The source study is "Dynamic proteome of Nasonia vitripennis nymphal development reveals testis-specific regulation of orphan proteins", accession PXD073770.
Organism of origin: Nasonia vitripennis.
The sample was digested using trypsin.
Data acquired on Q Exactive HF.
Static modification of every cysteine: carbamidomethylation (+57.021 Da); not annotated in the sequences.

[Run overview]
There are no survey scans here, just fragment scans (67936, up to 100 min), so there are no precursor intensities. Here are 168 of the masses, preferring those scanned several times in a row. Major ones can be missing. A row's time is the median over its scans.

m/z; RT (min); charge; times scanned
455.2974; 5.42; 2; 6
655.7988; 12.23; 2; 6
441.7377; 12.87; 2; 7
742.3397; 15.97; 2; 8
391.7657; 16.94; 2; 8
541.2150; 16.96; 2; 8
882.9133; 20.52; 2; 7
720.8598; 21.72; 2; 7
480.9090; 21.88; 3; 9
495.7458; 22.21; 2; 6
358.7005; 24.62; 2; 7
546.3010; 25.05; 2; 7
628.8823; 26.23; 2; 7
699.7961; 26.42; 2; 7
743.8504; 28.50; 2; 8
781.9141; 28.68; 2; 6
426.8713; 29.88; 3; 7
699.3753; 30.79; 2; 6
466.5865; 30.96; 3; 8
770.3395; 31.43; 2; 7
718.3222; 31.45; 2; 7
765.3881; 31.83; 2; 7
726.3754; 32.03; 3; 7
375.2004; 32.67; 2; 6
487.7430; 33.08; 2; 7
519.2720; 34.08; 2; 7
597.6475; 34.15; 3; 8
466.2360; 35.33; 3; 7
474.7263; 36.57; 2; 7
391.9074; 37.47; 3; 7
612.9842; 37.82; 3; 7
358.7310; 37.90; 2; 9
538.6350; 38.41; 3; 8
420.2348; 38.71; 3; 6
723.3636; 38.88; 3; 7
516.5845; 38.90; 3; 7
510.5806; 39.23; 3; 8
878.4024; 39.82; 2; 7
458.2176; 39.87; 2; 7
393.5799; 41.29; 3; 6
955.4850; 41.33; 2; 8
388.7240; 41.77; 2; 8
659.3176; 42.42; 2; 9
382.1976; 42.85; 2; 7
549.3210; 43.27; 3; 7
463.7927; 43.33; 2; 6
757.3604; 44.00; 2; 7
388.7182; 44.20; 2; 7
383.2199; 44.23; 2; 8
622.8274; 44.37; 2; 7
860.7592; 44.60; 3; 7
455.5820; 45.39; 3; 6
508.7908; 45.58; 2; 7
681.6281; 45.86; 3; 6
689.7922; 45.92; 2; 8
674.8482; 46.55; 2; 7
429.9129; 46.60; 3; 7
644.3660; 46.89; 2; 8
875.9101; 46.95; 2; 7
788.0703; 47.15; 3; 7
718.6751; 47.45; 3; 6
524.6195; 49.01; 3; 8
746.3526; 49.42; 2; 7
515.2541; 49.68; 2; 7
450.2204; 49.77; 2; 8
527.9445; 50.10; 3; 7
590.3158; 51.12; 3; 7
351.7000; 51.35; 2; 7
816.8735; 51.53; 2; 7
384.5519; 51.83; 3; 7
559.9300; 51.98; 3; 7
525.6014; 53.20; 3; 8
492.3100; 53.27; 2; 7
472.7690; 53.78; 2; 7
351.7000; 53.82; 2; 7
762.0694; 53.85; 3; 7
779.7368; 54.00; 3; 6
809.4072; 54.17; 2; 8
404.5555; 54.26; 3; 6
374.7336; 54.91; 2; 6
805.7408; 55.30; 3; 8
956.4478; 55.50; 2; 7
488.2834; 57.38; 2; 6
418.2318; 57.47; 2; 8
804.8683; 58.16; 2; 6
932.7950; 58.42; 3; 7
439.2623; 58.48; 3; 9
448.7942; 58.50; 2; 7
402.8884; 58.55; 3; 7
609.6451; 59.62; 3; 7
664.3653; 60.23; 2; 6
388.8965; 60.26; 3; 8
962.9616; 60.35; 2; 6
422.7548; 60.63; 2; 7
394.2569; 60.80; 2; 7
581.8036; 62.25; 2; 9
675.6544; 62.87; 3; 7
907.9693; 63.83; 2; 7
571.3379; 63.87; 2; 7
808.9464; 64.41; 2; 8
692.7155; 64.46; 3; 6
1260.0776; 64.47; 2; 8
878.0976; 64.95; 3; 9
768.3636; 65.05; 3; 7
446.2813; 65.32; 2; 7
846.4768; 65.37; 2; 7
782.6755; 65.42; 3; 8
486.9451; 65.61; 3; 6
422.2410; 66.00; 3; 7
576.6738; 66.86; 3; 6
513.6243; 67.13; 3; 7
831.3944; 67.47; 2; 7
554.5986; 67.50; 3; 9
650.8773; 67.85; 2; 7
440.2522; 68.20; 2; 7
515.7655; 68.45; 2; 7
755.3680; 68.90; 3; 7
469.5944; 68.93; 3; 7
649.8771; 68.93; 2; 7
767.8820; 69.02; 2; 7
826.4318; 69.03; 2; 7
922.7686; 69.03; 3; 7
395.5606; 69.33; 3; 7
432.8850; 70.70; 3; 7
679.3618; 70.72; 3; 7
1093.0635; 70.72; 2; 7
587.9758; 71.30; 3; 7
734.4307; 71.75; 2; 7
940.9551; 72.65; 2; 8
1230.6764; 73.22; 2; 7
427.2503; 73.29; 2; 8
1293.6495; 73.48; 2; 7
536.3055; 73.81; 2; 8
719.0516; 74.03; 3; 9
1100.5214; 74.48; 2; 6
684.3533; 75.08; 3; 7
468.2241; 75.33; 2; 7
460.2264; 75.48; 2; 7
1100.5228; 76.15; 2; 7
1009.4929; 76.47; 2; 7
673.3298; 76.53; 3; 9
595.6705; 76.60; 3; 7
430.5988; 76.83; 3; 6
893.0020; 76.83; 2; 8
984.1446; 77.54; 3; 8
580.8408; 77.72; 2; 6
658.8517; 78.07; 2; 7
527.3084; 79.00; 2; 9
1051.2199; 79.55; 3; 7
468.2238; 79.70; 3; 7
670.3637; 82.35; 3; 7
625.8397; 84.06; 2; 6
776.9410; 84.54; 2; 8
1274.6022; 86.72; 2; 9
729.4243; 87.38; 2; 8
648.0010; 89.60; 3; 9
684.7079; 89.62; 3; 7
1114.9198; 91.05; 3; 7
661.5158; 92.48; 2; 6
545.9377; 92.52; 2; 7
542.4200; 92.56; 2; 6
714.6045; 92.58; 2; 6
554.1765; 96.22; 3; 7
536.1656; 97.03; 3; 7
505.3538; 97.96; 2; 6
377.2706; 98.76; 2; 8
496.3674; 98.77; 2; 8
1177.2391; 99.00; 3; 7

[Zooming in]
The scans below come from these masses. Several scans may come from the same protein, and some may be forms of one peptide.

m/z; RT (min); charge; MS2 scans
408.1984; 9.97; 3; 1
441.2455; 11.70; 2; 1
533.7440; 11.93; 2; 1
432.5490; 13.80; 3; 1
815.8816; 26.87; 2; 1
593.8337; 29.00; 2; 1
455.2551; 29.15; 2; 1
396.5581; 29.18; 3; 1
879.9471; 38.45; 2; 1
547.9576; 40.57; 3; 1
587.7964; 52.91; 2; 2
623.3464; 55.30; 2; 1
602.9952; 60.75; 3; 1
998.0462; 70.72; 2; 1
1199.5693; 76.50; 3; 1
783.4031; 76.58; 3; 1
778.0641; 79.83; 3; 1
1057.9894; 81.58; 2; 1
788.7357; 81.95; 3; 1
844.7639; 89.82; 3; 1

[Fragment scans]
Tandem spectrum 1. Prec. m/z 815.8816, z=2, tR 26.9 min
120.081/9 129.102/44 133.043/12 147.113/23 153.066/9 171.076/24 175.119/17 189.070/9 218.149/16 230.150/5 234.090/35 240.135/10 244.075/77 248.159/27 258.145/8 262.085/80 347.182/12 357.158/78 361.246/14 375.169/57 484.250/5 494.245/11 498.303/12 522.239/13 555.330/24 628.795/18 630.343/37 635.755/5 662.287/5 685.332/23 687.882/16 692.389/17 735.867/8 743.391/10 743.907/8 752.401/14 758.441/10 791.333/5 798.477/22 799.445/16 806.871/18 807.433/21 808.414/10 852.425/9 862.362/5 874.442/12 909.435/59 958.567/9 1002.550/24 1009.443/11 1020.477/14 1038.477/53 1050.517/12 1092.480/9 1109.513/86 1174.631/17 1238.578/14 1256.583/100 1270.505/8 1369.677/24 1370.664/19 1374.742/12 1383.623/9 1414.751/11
Assignments:
immonium F 120.081
y1-H2O 129.102
a1 133.043
y1 147.113
y2-H2O 230.150
a2 234.090
b2-H2O 244.075
y2 248.159
b2 262.085
b3-H2O 357.158
y3 361.246
b3 375.169
a4 494.245
y4 498.303
b4 522.239
y5 555.330
y11^2 628.795
b11^2 635.755
y12^2 685.332
y6 692.389
y13^2 735.867
parent-H2O^2 806.871
y7 852.425
y8 909.435
y9-H2O 1020.477
y9 1038.477
y10-NH3 1092.480
y10 1109.513
y11-H2O 1238.578
y11 1256.583
b11 1270.505
y12 1369.677
Proposed sequence: CTIFAEGCHGHLTK [90%]
From: Electron transfer flavoprotein-ubiquinone oxidoreductase (100119918, A0A7M7G514)
Probably co-isolated: KESLSESLKPSVEAK (2+), giving y2 218.149, b2 258.145, y6 630.343, y7 758.441, b9 1002.550, y11 1174.631, y13 1374.742

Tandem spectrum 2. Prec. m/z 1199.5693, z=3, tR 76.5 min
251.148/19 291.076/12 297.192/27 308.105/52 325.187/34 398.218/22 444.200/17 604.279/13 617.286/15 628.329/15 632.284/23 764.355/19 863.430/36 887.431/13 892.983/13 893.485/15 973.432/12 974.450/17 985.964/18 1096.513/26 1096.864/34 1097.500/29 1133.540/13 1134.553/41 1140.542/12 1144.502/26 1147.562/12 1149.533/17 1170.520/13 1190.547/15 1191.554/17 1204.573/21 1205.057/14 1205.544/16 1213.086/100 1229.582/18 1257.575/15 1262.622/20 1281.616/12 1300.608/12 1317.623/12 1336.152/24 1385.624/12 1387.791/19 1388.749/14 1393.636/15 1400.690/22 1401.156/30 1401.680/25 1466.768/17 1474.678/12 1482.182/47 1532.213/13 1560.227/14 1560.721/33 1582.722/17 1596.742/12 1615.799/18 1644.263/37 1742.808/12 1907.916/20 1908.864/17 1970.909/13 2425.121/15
Assignments:
b2 308.105
int PAGV 325.187
y3 444.200
int PAGVYE 617.286
b6 632.284
y17^2 985.964
b20-H2O^2 1096.513
y9 1144.502
b10 1170.520
y21-NH3^2 1204.573
y21^2 1213.086
y10 1257.575
y22^2 1262.622
y23^2 1336.152
y11 1385.624
y24^2 1400.690
y25^2 1482.182
y27^2 1560.227
y27^2+i 1560.721
y29^2 1644.263
y17 1970.909
y21 2425.121
Proposed sequence: FCPAGVYEFVPLEDGTGEKLQINAQNCIHCK at M+2 [90%]
From: Electron transfer flavoprotein-ubiquinone oxidoreductase (100119918, A0A7M7G514)

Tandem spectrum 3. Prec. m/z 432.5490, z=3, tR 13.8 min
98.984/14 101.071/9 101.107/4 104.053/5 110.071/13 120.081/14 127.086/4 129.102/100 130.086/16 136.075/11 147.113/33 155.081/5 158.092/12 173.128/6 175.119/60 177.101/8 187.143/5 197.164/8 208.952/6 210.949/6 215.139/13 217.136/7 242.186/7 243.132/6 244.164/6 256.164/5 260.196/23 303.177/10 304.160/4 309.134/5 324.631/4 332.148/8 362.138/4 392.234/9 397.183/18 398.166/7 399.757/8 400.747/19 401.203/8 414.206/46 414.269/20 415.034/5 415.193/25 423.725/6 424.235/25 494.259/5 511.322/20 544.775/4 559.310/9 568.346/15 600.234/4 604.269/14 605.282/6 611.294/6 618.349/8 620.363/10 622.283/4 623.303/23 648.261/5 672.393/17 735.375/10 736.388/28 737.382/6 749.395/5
Assignments:
immonium Q 101.071
immonium K 101.107
immonium H 110.071
y1-H2O 129.102
y1-NH3 130.086
y1 147.113
y2-H2O 242.186
y5^2 256.164
y2 260.196
y4 414.269
y5 511.322
y6 568.346
b6 600.234
Proposed sequence: SSHSSNQGPPGLK [99%]
From: Cullin-1 (A0A7M7Q219)

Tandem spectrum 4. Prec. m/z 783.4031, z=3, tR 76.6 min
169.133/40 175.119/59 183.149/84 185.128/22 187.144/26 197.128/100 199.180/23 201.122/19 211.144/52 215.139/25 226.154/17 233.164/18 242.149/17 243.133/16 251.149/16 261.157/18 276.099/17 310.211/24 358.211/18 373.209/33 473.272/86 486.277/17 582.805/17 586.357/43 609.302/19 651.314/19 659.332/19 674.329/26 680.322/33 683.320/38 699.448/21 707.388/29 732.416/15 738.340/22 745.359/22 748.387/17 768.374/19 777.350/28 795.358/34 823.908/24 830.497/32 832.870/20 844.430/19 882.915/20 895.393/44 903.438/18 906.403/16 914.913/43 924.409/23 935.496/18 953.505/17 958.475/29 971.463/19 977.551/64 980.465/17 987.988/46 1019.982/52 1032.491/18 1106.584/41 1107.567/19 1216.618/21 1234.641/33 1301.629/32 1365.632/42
Assignments:
a2 169.133
y1 175.119
b2 197.128
b3 310.211
int PIF 358.211
int PIFQGM 674.329
y17^3 680.322
y11^2 683.320
y6 707.388
y13^2 777.350
y14-NH3^2 832.870
y15-CH4SO^2 882.915
y15-NH3^2 906.403
y15^2 914.913
y8 958.475
y16^2 971.463
y17-CH4SO^2 987.988
y17^2 1019.982
y11-CH4SO 1301.629
y11 1365.632
Proposed sequence: VPIPIFQGMPM[Oxidation]YNHGNYVVR [90%]
From: Electron transfer flavoprotein-ubiquinone oxidoreductase (100119918, A0A7M7G514)

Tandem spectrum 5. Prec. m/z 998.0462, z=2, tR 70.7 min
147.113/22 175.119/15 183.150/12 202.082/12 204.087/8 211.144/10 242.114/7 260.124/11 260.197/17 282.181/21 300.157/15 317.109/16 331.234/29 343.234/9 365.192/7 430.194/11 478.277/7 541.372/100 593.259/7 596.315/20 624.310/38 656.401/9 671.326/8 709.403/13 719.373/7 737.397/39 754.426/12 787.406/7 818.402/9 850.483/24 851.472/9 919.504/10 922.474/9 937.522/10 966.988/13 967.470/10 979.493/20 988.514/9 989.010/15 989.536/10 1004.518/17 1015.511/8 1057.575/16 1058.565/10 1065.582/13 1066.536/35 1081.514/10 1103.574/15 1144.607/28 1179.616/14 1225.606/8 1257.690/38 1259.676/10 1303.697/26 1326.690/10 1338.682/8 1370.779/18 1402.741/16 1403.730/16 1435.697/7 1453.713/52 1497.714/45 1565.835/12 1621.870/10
Assignments:
y1 147.113
int PI-CO 183.150
int PI 211.144
b3-H2O 242.114
b3 260.124
y2 260.197
int PIA 282.181
y3 331.234
int IGGH 365.192
y5 541.372
a7 596.315
b7 624.310
y6 656.401
a8 709.403
b8 737.397
y14^2 754.426
b9 850.483
b10-H2O 919.504
b10 937.522
y10 1057.575
b12 1065.582
y11 1144.607
b13 1225.606
y12 1257.690
b14 1338.682
y13 1370.779
b15-H2O 1435.697
b15 1453.713
y16 1621.870
Proposed sequence: SATIGGHILSGACIDPIALK at M+1 [99%]
From: Electron transfer flavoprotein-ubiquinone oxidoreductase (100119918, A0A7M7G514)

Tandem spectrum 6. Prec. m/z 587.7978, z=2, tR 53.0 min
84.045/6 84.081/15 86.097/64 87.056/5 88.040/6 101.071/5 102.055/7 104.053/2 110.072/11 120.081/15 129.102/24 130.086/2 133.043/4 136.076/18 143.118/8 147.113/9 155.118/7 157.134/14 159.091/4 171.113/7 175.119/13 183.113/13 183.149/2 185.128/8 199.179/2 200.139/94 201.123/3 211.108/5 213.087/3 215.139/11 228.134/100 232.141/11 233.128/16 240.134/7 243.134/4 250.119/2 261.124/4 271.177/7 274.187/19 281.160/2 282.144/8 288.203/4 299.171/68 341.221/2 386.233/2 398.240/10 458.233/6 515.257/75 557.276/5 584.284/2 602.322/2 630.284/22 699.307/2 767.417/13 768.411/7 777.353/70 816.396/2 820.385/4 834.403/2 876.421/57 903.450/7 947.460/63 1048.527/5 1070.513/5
Assignments:
immonium E-H2O 84.045
immonium L/I 86.097
a1 87.056
immonium D 88.040
immonium E 102.055
immonium F 120.081
int AV-CO 143.118
int LA-CO 157.134
int AV 171.113
y1 175.119
int LA 185.128
a2 200.139
b2-NH3 211.108
b2 228.134
y2 232.141
a3 271.177
b3-H2O 281.160
b3-NH3 282.144
b3 299.171
b4 398.240
y4 458.233
y5 515.257
y6 630.284
y7 777.353
y8 876.421
y9 947.460
Proposed sequence: NLAVFDGPEGR [99%]
From: Electron transfer flavoprotein-ubiquinone oxidoreductase (100119918, A0A7M7G514)

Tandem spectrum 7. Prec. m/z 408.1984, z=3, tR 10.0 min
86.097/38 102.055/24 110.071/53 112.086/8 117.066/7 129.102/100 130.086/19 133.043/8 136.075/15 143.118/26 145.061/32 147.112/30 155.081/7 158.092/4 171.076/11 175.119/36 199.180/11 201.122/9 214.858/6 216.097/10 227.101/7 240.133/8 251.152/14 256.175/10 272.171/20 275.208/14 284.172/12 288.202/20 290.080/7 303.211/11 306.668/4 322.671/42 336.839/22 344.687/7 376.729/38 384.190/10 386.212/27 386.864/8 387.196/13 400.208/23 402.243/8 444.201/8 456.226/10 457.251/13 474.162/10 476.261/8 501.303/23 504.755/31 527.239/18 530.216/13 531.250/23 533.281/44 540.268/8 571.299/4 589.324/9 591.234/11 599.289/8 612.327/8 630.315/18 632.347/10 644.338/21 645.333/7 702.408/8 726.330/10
Assignments:
immonium H 110.071
immonium R-NH3 112.086
y1-H2O 129.102
y1-NH3 130.086
immonium C(cam) 133.043
immonium Y 136.075
y1 147.112
b3-H2O^2 201.122
b2 256.175
y2 284.172
parent-CH4SO^3 386.864
y3 444.201
b4 476.261
y4-CH4SO 527.239
b5 533.281
y4 591.234
b6 632.347
Proposed sequence: RVYGGVM[Oxidation]CHK [99%]
From: Large ribosomal subunit protein eL34 (100113629, K7IPQ5)

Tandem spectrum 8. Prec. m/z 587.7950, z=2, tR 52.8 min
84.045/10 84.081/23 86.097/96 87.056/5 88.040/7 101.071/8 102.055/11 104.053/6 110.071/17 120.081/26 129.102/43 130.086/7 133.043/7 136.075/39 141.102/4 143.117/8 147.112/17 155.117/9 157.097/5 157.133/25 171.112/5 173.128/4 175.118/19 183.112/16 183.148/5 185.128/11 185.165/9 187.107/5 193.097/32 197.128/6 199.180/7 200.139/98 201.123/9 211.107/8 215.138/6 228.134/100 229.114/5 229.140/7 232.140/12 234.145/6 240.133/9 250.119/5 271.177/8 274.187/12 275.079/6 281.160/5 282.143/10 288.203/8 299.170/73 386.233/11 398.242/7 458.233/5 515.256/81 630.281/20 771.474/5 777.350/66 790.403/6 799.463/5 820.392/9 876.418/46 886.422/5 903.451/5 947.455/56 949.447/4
The same precursor as scan 6 and at about the same time. The peaks in common include that scan's y1, y2, y4, y5, y6, y7, y8 and y9.
Assignments:
immonium E-H2O 84.045
immonium L/I 86.097
a1 87.056
immonium D 88.040
immonium E 102.055
immonium F 120.081
int AV-CO 143.117
int LA-CO 157.133
int AV 171.112
y1 175.118
int LA 185.128
a2 200.139
b2-NH3 211.107
b2 228.134
y2 232.140
a3 271.177
b3-H2O 281.160
b3-NH3 282.143
b3 299.170
b4 398.242
y4 458.233
y5 515.256
y6 630.281
y7 777.350
y8 876.418
y9 947.455
Proposed sequence: NLAVFDGPEGR [99%]
From: Electron transfer flavoprotein-ubiquinone oxidoreductase (100119918, A0A7M7G514)

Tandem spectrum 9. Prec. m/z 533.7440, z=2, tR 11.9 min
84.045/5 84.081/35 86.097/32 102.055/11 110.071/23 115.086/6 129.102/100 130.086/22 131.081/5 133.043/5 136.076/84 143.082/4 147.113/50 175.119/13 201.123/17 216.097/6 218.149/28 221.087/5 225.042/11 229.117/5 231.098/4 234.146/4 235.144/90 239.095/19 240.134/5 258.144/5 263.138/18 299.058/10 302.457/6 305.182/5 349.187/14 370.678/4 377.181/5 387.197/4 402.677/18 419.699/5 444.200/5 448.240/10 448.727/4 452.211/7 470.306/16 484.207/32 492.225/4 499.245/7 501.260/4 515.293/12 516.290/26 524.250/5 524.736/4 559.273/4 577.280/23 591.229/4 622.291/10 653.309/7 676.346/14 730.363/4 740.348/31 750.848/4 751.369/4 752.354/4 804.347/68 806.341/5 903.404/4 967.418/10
Relative to scan 7, this peptide measures about 156.10 Da lighter. The peaks in common include scan 7's y1 and y3. Moved by the same mass: scan 7's b5 to 377.181 (b4 here).
Assignments:
immonium K-NH3 84.081
immonium H 110.071
y1-H2O 129.102
y1-NH3 130.086
immonium C(cam) 133.043
immonium Y 136.076
y1 147.113
a2 235.144
b2 263.138
a4 349.187
y7-CH4SO^2 370.678
b4 377.181
y7^2 402.677
y3 444.200
y8-CH4SO^2 452.211
y8^2 484.207
parent-H2O^2 524.736
y7-CH4SO 740.348
y7 804.347
y8 967.418
Proposed sequence: VYGGVM[Oxidation]CHK [99%]
From: Large ribosomal subunit protein eL34 (100113629, K7IPQ5)
Probably co-isolated: VEKHEETAVETEAK (3+), giving y2 218.149, b2 229.117, y4 448.240, y5 577.280, y6 676.346, b6 752.354

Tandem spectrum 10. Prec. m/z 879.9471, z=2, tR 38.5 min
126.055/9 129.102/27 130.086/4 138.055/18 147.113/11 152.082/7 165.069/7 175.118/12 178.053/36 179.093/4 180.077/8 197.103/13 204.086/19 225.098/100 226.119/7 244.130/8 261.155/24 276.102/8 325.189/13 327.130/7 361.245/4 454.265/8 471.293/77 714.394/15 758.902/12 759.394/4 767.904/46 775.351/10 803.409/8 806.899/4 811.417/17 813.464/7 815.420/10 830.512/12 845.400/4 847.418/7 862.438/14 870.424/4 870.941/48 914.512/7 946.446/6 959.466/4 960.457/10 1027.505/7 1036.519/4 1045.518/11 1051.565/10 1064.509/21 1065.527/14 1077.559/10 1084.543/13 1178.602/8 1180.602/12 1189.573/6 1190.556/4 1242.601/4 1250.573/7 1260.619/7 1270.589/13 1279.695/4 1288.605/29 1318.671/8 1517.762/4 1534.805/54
Assignments:
y1-H2O 129.102
y1-NH3 130.086
y1 147.113
a2 197.103
b2 225.098
y2-NH3 244.130
y2 261.155
int PLN 325.189
y4-NH3 454.265
y4 471.293
y6 714.394
y14-H2O^2 758.902
y14-NH3^2 759.394
y14^2 767.904
b15^2 806.899
y15^2 811.417
y7 813.464
b8 845.400
parent-H2O^2 870.941
y8 914.512
b9 946.446
b10-H2O 1027.505
b10 1045.518
y9 1051.565
y10 1180.602
a12 1260.619
b12-H2O 1270.589
y11 1279.695
b12 1288.605
y14-NH3 1517.762
y14 1534.805
Proposed sequence: HSPGTVEHTVGWPLNK [99%]
From: Electron transfer flavoprotein-ubiquinone oxidoreductase (100119918, A0A7M7G514)

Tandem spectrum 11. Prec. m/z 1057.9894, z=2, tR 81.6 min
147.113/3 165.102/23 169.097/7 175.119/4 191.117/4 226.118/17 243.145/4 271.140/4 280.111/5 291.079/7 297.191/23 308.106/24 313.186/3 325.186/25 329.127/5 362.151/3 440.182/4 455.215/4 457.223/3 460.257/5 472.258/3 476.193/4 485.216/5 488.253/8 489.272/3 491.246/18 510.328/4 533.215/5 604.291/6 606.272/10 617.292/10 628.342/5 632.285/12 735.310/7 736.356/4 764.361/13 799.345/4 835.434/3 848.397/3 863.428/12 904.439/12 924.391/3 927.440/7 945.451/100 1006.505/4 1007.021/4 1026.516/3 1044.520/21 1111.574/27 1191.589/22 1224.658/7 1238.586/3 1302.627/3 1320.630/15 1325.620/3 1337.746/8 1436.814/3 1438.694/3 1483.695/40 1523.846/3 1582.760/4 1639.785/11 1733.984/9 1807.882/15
Assignments:
y1 147.113
int PA 169.097
int PAG 226.118
a2 280.111
b2 308.106
int PAGV 325.186
int CPA 329.127
int YEF 440.182
int PLED 455.215
b4 476.193
int PAGVY 488.253
y5 491.246
b5 533.215
a6 604.291
y6 606.272
int PAGVYE 617.292
b6 632.285
y7 735.310
y8 848.397
y17^2 904.439
b8 924.391
y9-H2O 927.440
y9 945.451
y10-H2O 1026.516
y10 1044.520
y11 1191.589
y12-H2O 1302.627
y12 1320.630
y13 1483.695
y14 1582.760
y15 1639.785
y17 1807.882
Proposed sequence: FCPAGVYEFVPLEDGTGEK [99%]
From: Electron transfer flavoprotein-ubiquinone oxidoreductase (100119918, A0A7M7G514)

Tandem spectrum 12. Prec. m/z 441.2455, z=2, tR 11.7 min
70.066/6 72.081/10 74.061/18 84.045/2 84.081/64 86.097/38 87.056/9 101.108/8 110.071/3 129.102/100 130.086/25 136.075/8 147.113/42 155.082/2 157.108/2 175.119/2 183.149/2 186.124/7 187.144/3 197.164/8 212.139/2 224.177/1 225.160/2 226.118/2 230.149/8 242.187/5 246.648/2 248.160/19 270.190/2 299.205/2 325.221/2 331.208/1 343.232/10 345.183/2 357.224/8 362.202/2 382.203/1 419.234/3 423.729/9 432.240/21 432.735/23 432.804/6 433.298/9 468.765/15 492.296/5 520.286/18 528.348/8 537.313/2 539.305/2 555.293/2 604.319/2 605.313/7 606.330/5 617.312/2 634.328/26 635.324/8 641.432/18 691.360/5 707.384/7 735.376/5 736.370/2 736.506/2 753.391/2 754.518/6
Assignments:
immonium T 74.061
immonium K-NH3 84.081
immonium L/I 86.097
immonium N 87.056
immonium K 101.108
y1-H2O 129.102
y1-NH3 130.086
immonium Y 136.075
y1 147.113
y2-H2O 230.149
y2 248.160
b2 270.190
b3 357.224
y3 362.202
parent-H2O^2 432.240
parent-NH3^2 432.735
b4 520.286
a5 606.330
b5 634.328
a6 707.384
b6 735.376
Proposed sequence: RLSYNTK [99%]
From: Large ribosomal subunit protein eL34 (100113629, K7IPQ5)
Probably co-isolated: KLIGKPVK (2+), giving b2 242.187, y3 343.232, y5 528.348, y6 641.432, b7 736.506, y7 754.518

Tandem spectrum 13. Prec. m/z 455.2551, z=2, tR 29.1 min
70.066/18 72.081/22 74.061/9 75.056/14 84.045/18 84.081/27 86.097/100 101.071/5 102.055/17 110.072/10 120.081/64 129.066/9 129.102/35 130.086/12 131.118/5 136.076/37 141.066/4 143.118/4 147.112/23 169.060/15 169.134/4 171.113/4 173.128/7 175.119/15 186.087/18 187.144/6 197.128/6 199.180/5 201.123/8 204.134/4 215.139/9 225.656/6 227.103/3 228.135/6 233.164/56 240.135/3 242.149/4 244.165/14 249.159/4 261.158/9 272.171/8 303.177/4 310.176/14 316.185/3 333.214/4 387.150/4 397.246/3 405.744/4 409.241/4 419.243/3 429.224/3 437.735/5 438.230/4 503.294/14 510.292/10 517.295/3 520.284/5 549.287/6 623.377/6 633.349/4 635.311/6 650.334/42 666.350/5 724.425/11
Assignments:
immonium V 72.081
immonium T 74.061
immonium Q-NH3 84.045
immonium K-NH3 84.081
immonium L/I 86.097
immonium Q 101.071
y1-H2O 129.102
y1-NH3 130.086
immonium Y 136.076
y1 147.112
b2-NH3 169.060
b2 186.087
y2 310.176
int TLT 316.185
y3 409.241
y4 510.292
y5 623.377
y6 724.425
Proposed sequence: GQTLTVYK [99%]
From: Cullin-1 (A0A7M7Q219)

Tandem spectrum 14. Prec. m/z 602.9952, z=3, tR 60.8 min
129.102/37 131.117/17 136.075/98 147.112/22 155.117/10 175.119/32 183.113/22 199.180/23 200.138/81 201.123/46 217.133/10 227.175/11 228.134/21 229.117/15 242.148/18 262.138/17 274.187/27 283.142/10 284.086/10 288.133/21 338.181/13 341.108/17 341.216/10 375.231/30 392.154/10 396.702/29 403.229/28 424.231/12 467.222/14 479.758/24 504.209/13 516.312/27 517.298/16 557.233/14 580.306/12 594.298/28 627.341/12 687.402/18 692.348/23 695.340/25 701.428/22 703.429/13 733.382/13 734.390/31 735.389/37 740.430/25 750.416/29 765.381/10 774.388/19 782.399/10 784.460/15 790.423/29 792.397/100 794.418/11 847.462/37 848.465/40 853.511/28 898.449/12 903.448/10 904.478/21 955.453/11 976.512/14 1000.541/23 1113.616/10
Assignments:
y1-H2O 129.102
y1 147.112
a2 200.138
b2 228.134
y2 262.138
b3 341.216
y5 517.298
y7 687.402
y15^2 790.423
y10 1000.541
y11 1113.616
Proposed sequence: NLLESHIANQGLAAIDK [99%]
From: Cullin-1 (A0A7M7Q219)

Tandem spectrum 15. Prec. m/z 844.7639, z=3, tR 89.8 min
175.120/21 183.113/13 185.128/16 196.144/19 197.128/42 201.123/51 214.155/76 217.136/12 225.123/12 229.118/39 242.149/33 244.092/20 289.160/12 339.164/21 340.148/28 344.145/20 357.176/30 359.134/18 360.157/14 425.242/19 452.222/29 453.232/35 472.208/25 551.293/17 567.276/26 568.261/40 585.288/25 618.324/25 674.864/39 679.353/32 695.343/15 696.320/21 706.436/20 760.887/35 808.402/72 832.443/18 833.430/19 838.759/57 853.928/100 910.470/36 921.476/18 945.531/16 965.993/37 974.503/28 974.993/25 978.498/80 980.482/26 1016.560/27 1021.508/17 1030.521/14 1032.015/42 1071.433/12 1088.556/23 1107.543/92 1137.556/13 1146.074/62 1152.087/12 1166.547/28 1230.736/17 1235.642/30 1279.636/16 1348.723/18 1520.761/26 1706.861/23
Assignments:
y1 175.120
int ID-CO 201.123
a2 214.155
b2-NH3 225.123
int ID 229.118
b2 242.149
int DQ 244.092
y2 289.160
b3-H2O 339.164
b3-NH3 340.148
int DLD 344.145
b3 357.176
int WGD 359.134
y3 452.222
b4-NH3 453.232
y4 551.293
b5-H2O 567.276
b5-NH3 568.261
b5 585.288
y10^2 618.324
y11^2 674.864
y5 679.353
b6-H2O 695.343
b6-NH3 696.320
y13^2 760.887
y6 808.402
parent-H2O^3 838.759
y14^2 853.928
y15^2 910.470
y7 921.476
y16-NH3^2 965.993
y16^2 974.503
y8 978.498
y17^2 1032.015
y18^2 1088.556
y9 1107.543
y19-NH3^2 1137.556
y19^2 1146.074
b10-H2O 1166.547
y10 1235.642
b11-H2O 1279.636
y11 1348.723
y13 1520.761
y14 1706.861
Proposed sequence: QIDLDQIWGDLKEGIEQVYNR [99%]
From: Cullin-1 (A0A7M7Q219)

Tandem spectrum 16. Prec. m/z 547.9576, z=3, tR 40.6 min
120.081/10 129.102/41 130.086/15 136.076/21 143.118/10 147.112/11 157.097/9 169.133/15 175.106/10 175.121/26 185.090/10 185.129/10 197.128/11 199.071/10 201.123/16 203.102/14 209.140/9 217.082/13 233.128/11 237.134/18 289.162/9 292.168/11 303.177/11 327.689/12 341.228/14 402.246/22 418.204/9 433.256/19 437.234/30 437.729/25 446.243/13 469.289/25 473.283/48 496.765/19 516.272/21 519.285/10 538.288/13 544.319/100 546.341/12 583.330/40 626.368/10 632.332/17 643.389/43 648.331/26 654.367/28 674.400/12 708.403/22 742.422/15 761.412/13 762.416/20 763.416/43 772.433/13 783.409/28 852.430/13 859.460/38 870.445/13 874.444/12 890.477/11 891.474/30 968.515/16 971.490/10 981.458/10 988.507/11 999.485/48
Assignments: none
Proposed sequence: unassigned

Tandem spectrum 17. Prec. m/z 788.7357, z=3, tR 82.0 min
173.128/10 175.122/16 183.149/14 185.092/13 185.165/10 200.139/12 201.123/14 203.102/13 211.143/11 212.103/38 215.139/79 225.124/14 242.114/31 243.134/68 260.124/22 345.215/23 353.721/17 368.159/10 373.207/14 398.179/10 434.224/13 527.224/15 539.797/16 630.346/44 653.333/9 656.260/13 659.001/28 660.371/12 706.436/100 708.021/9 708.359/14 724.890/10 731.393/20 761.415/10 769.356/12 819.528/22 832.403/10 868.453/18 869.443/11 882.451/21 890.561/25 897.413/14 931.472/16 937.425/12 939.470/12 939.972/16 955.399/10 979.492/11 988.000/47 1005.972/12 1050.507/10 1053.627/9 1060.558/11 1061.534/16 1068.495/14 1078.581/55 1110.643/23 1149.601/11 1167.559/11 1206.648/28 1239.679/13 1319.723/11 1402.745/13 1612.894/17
Assignments:
int VT-CO 173.128
int PL-CO 183.149
int VT 201.123
int PL 211.143
int PN 212.103
a2 215.139
b2-H2O 225.124
b2 243.134
int PNW 398.179
y4 434.224
int PNWE 527.224
y10^2 539.797
y6 630.346
y18^3 659.001
y13^2 660.371
y19^3 708.021
y19^3+i 708.359
y14^2 724.890
y7 731.393
int PNWEEL 769.356
y8 868.453
y16^2 882.451
y17^2 939.470
y17^2+i 939.972
y18-NH3^2 979.492
y18^2 988.000
y19^2 1061.534
y10 1078.581
y12 1206.648
y13 1319.723
Proposed sequence: ELFPNWEELGAPLHTPVTADK [99%]
From: Electron transfer flavoprotein-ubiquinone oxidoreductase (100119918, A0A7M7G514)

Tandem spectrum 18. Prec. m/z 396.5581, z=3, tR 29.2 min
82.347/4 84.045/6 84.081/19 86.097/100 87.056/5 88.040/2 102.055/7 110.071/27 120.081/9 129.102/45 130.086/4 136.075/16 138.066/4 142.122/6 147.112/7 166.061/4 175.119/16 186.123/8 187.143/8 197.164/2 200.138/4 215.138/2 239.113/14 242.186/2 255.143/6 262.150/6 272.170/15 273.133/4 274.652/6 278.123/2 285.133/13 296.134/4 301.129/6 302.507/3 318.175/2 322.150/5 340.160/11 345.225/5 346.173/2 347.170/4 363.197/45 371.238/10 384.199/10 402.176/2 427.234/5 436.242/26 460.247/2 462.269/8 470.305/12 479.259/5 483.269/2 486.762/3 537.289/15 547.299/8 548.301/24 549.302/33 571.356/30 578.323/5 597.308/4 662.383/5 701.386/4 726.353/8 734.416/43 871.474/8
Assignments:
immonium L/I 86.097
immonium H 110.071
immonium Y 136.075
y1 175.119
y3^2 186.123
a2 187.143
b2 215.138
int TH 239.113
y2-NH3 255.143
y2 272.170
int HY-CO 273.133
int HY 301.129
int TTH-H2O 322.150
int TTH 340.160
y3 371.238
int THY 402.176
y7-H2O^2 427.234
y7^2 436.242
y4 470.305
y8^2 486.762
y9^2 537.289
y5 571.356
y6 734.416
y7 871.474
Proposed sequence: ITTHYTVVPR at M+1 [99%]
From: Electron transfer flavoprotein-ubiquinone oxidoreductase (100119918, A0A7M7G514)

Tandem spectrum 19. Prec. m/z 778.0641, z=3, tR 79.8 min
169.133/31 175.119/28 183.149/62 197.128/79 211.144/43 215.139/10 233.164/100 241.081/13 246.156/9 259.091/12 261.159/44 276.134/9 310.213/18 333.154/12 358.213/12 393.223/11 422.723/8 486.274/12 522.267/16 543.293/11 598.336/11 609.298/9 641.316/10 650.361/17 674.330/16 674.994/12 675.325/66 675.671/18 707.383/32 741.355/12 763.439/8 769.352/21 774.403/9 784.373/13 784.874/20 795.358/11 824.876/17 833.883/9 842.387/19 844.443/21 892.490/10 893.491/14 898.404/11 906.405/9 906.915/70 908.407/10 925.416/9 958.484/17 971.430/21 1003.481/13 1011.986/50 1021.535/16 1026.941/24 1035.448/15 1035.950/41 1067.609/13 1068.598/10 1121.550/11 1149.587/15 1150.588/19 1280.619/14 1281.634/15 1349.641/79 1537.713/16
Relative to scan 4, this peptide measures about 16.02 Da lighter. The peaks in common include that scan's b2, b3, y1, y6 and y8. Moved by the same mass, divided by the ion's charge: scan 4's y11 to 1349.641, y11^2 to 675.325, y13^2 to 769.352, y15^2 to 906.915, y17^2 to 1011.986.
Assignments:
a2 169.133
y1 175.119
int PI-CO 183.149
b2 197.128
int PI 211.144
int FQ 276.134
b3 310.213
int FQG 333.154
int PIF 358.213
y7^2 422.723
int PIFQ 486.274
int PIFQG 543.293
y5 650.361
int PIFQGM 674.330
y17^3 674.994
y11^2 675.325
y6 707.383
y13^2 769.352
y14-NH3^2 824.876
y7 844.443
y15-NH3^2 898.404
y15^2 906.915
y8 958.484
y17-NH3^2 1003.481
y17^2 1011.986
y9 1121.550
y11 1349.641
y13 1537.713
Proposed sequence: VPIPIFQGMPMYNHGNYVVR [99%]
From: Electron transfer flavoprotein-ubiquinone oxidoreductase (100119918, A0A7M7G514)
Probably co-isolated: FLEEEDSEAMQEELKEAFR (3+), giving b2 261.159, y3 393.223, y4 522.267, y7 892.490, y8 1021.535, y9 1149.587

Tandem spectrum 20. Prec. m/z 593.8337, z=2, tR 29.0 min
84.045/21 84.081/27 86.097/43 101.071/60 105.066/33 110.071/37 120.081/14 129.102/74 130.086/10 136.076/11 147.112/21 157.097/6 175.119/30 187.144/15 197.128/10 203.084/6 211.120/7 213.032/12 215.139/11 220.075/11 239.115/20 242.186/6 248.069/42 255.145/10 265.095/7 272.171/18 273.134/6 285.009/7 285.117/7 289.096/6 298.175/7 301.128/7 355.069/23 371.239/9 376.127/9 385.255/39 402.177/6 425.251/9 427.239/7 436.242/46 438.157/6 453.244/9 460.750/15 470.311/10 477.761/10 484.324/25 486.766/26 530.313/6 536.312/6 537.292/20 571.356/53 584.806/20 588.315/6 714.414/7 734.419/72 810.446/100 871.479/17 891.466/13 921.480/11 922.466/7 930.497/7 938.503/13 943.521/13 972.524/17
Assignments:
immonium L/I 86.097
immonium H 110.071
immonium Y 136.076
y1 175.119
a2 187.144
b2-H2O 197.128
b2 215.139
y2-NH3 255.145
y2 272.171
b3-H2O 298.175
y3 371.239
int THY 402.177
a4 425.251
y7-H2O^2 427.239
y7^2 436.242
b4 453.244
y4 470.311
y8-H2O^2 477.761
y8^2 486.766
y9^2 537.292
y5 571.356
y6 734.419
y7 871.479
y8 972.524
Proposed sequence: ITTHYTVVPR [99%]
From: Electron transfer flavoprotein-ubiquinone oxidoreductase (100119918, A0A7M7G514)
Probably co-isolated: SCQPNDVPLR (2+), giving b2 248.069, b3 376.127, y3 385.255, y4 484.324, y7 810.446, y8 938.503

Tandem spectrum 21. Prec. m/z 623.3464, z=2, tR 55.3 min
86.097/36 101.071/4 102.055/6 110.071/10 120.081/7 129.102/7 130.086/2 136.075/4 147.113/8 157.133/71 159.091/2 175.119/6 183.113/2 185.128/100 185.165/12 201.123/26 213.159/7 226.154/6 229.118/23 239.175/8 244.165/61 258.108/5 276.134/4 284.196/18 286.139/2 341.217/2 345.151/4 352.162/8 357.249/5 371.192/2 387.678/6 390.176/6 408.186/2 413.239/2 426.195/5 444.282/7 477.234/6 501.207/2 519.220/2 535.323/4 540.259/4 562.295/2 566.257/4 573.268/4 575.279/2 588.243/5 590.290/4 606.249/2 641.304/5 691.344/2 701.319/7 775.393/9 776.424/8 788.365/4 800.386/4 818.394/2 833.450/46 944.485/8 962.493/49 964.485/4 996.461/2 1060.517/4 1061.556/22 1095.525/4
Assignments:
immonium L/I 86.097
immonium Q 101.071
immonium E 102.055
immonium F 120.081
y1-H2O 129.102
y1-NH3 130.086
y1 147.113
a2 157.133
int SI-H2O 183.113
b2 185.128
int LV-CO 185.165
int SI 201.123
int LV 213.159
y2-H2O 226.154
int VE 229.118
y2 244.165
int FQ 276.134
b3 284.196
int VEG 286.139
y3 357.249
int GGFQ 390.176
b4 413.239
y4 444.282
y7 776.424
y8 833.450
y9-H2O 944.485
y9 962.493
y10 1061.556
Proposed sequence: ALVEGGFQSIPK [99%]
From: Electron transfer flavoprotein-ubiquinone oxidoreductase (100119918, A0A7M7G514)

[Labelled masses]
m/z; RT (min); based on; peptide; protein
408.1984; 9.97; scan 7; RVYGGVM[Oxidation]CHK; Large ribosomal subunit protein eL34 (K7IPQ5)
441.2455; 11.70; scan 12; RLSYNTK; Large ribosomal subunit protein eL34 (K7IPQ5)
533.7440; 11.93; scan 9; VYGGVM[Oxidation]CHK; Large ribosomal subunit protein eL34 (K7IPQ5)
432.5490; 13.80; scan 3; SSHSSNQGPPGLK; Cullin-1 (A0A7M7Q219)
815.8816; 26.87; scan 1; CTIFAEGCHGHLTK; Electron transfer flavoprotein-ubiquinone oxidoreductase (A0A7M7G514)
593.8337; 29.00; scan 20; ITTHYTVVPR; Electron transfer flavoprotein-ubiquinone oxidoreductase (A0A7M7G514)
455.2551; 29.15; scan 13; GQTLTVYK; Cullin-1 (A0A7M7Q219)
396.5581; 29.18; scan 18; ITTHYTVVPR at M+1; Electron transfer flavoprotein-ubiquinone oxidoreductase (A0A7M7G514)
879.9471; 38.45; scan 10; HSPGTVEHTVGWPLNK; Electron transfer flavoprotein-ubiquinone oxidoreductase (A0A7M7G514)
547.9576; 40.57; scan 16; unknown; -
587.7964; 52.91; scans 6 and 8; NLAVFDGPEGR; Electron transfer flavoprotein-ubiquinone oxidoreductase (A0A7M7G514)
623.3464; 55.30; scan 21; ALVEGGFQSIPK; Electron transfer flavoprotein-ubiquinone oxidoreductase (A0A7M7G514)
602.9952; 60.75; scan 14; NLLESHIANQGLAAIDK; Cullin-1 (A0A7M7Q219)
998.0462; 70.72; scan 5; SATIGGHILSGACIDPIALK at M+1; Electron transfer flavoprotein-ubiquinone oxidoreductase (A0A7M7G514)
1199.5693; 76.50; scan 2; FCPAGVYEFVPLEDGTGEKLQINAQNCIHCK at M+2; Electron transfer flavoprotein-ubiquinone oxidoreductase (A0A7M7G514)
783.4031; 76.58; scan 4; VPIPIFQGMPM[Oxidation]YNHGNYVVR; Electron transfer flavoprotein-ubiquinone oxidoreductase (A0A7M7G514)
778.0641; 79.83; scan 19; VPIPIFQGMPMYNHGNYVVR; Electron transfer flavoprotein-ubiquinone oxidoreductase (A0A7M7G514)
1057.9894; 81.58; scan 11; FCPAGVYEFVPLEDGTGEK; Electron transfer flavoprotein-ubiquinone oxidoreductase (A0A7M7G514)
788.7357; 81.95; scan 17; ELFPNWEELGAPLHTPVTADK; Electron transfer flavoprotein-ubiquinone oxidoreductase (A0A7M7G514)
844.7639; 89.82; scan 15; QIDLDQIWGDLKEGIEQVYNR; Cullin-1 (A0A7M7Q219)

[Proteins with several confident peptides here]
- Scans 1, 2, 4, 5, 6, 8, 10, 11, 17, 18, 19, 20 and 21: 10 peptides of Electron transfer flavoprotein-ubiquinone oxidoreductase (100119918, A0A7M7G514). These scans cover residues 31-40, 95-135, 145-164, 230-243, 275-290, 354-365 and 538-579 of its 606 residues.
- Scans 3, 13, 14 and 15: 4 peptides of Cullin-1 (A0A7M7Q219). These scans cover residues 6-39, 224-231 and 340-356 of its 774 residues.
- Scans 7, 9 and 12: 3 peptides of Large ribosomal subunit protein eL34 (100113629, K7IPQ5). These scans cover residues 10-16 and 74-83 of its 119 residues.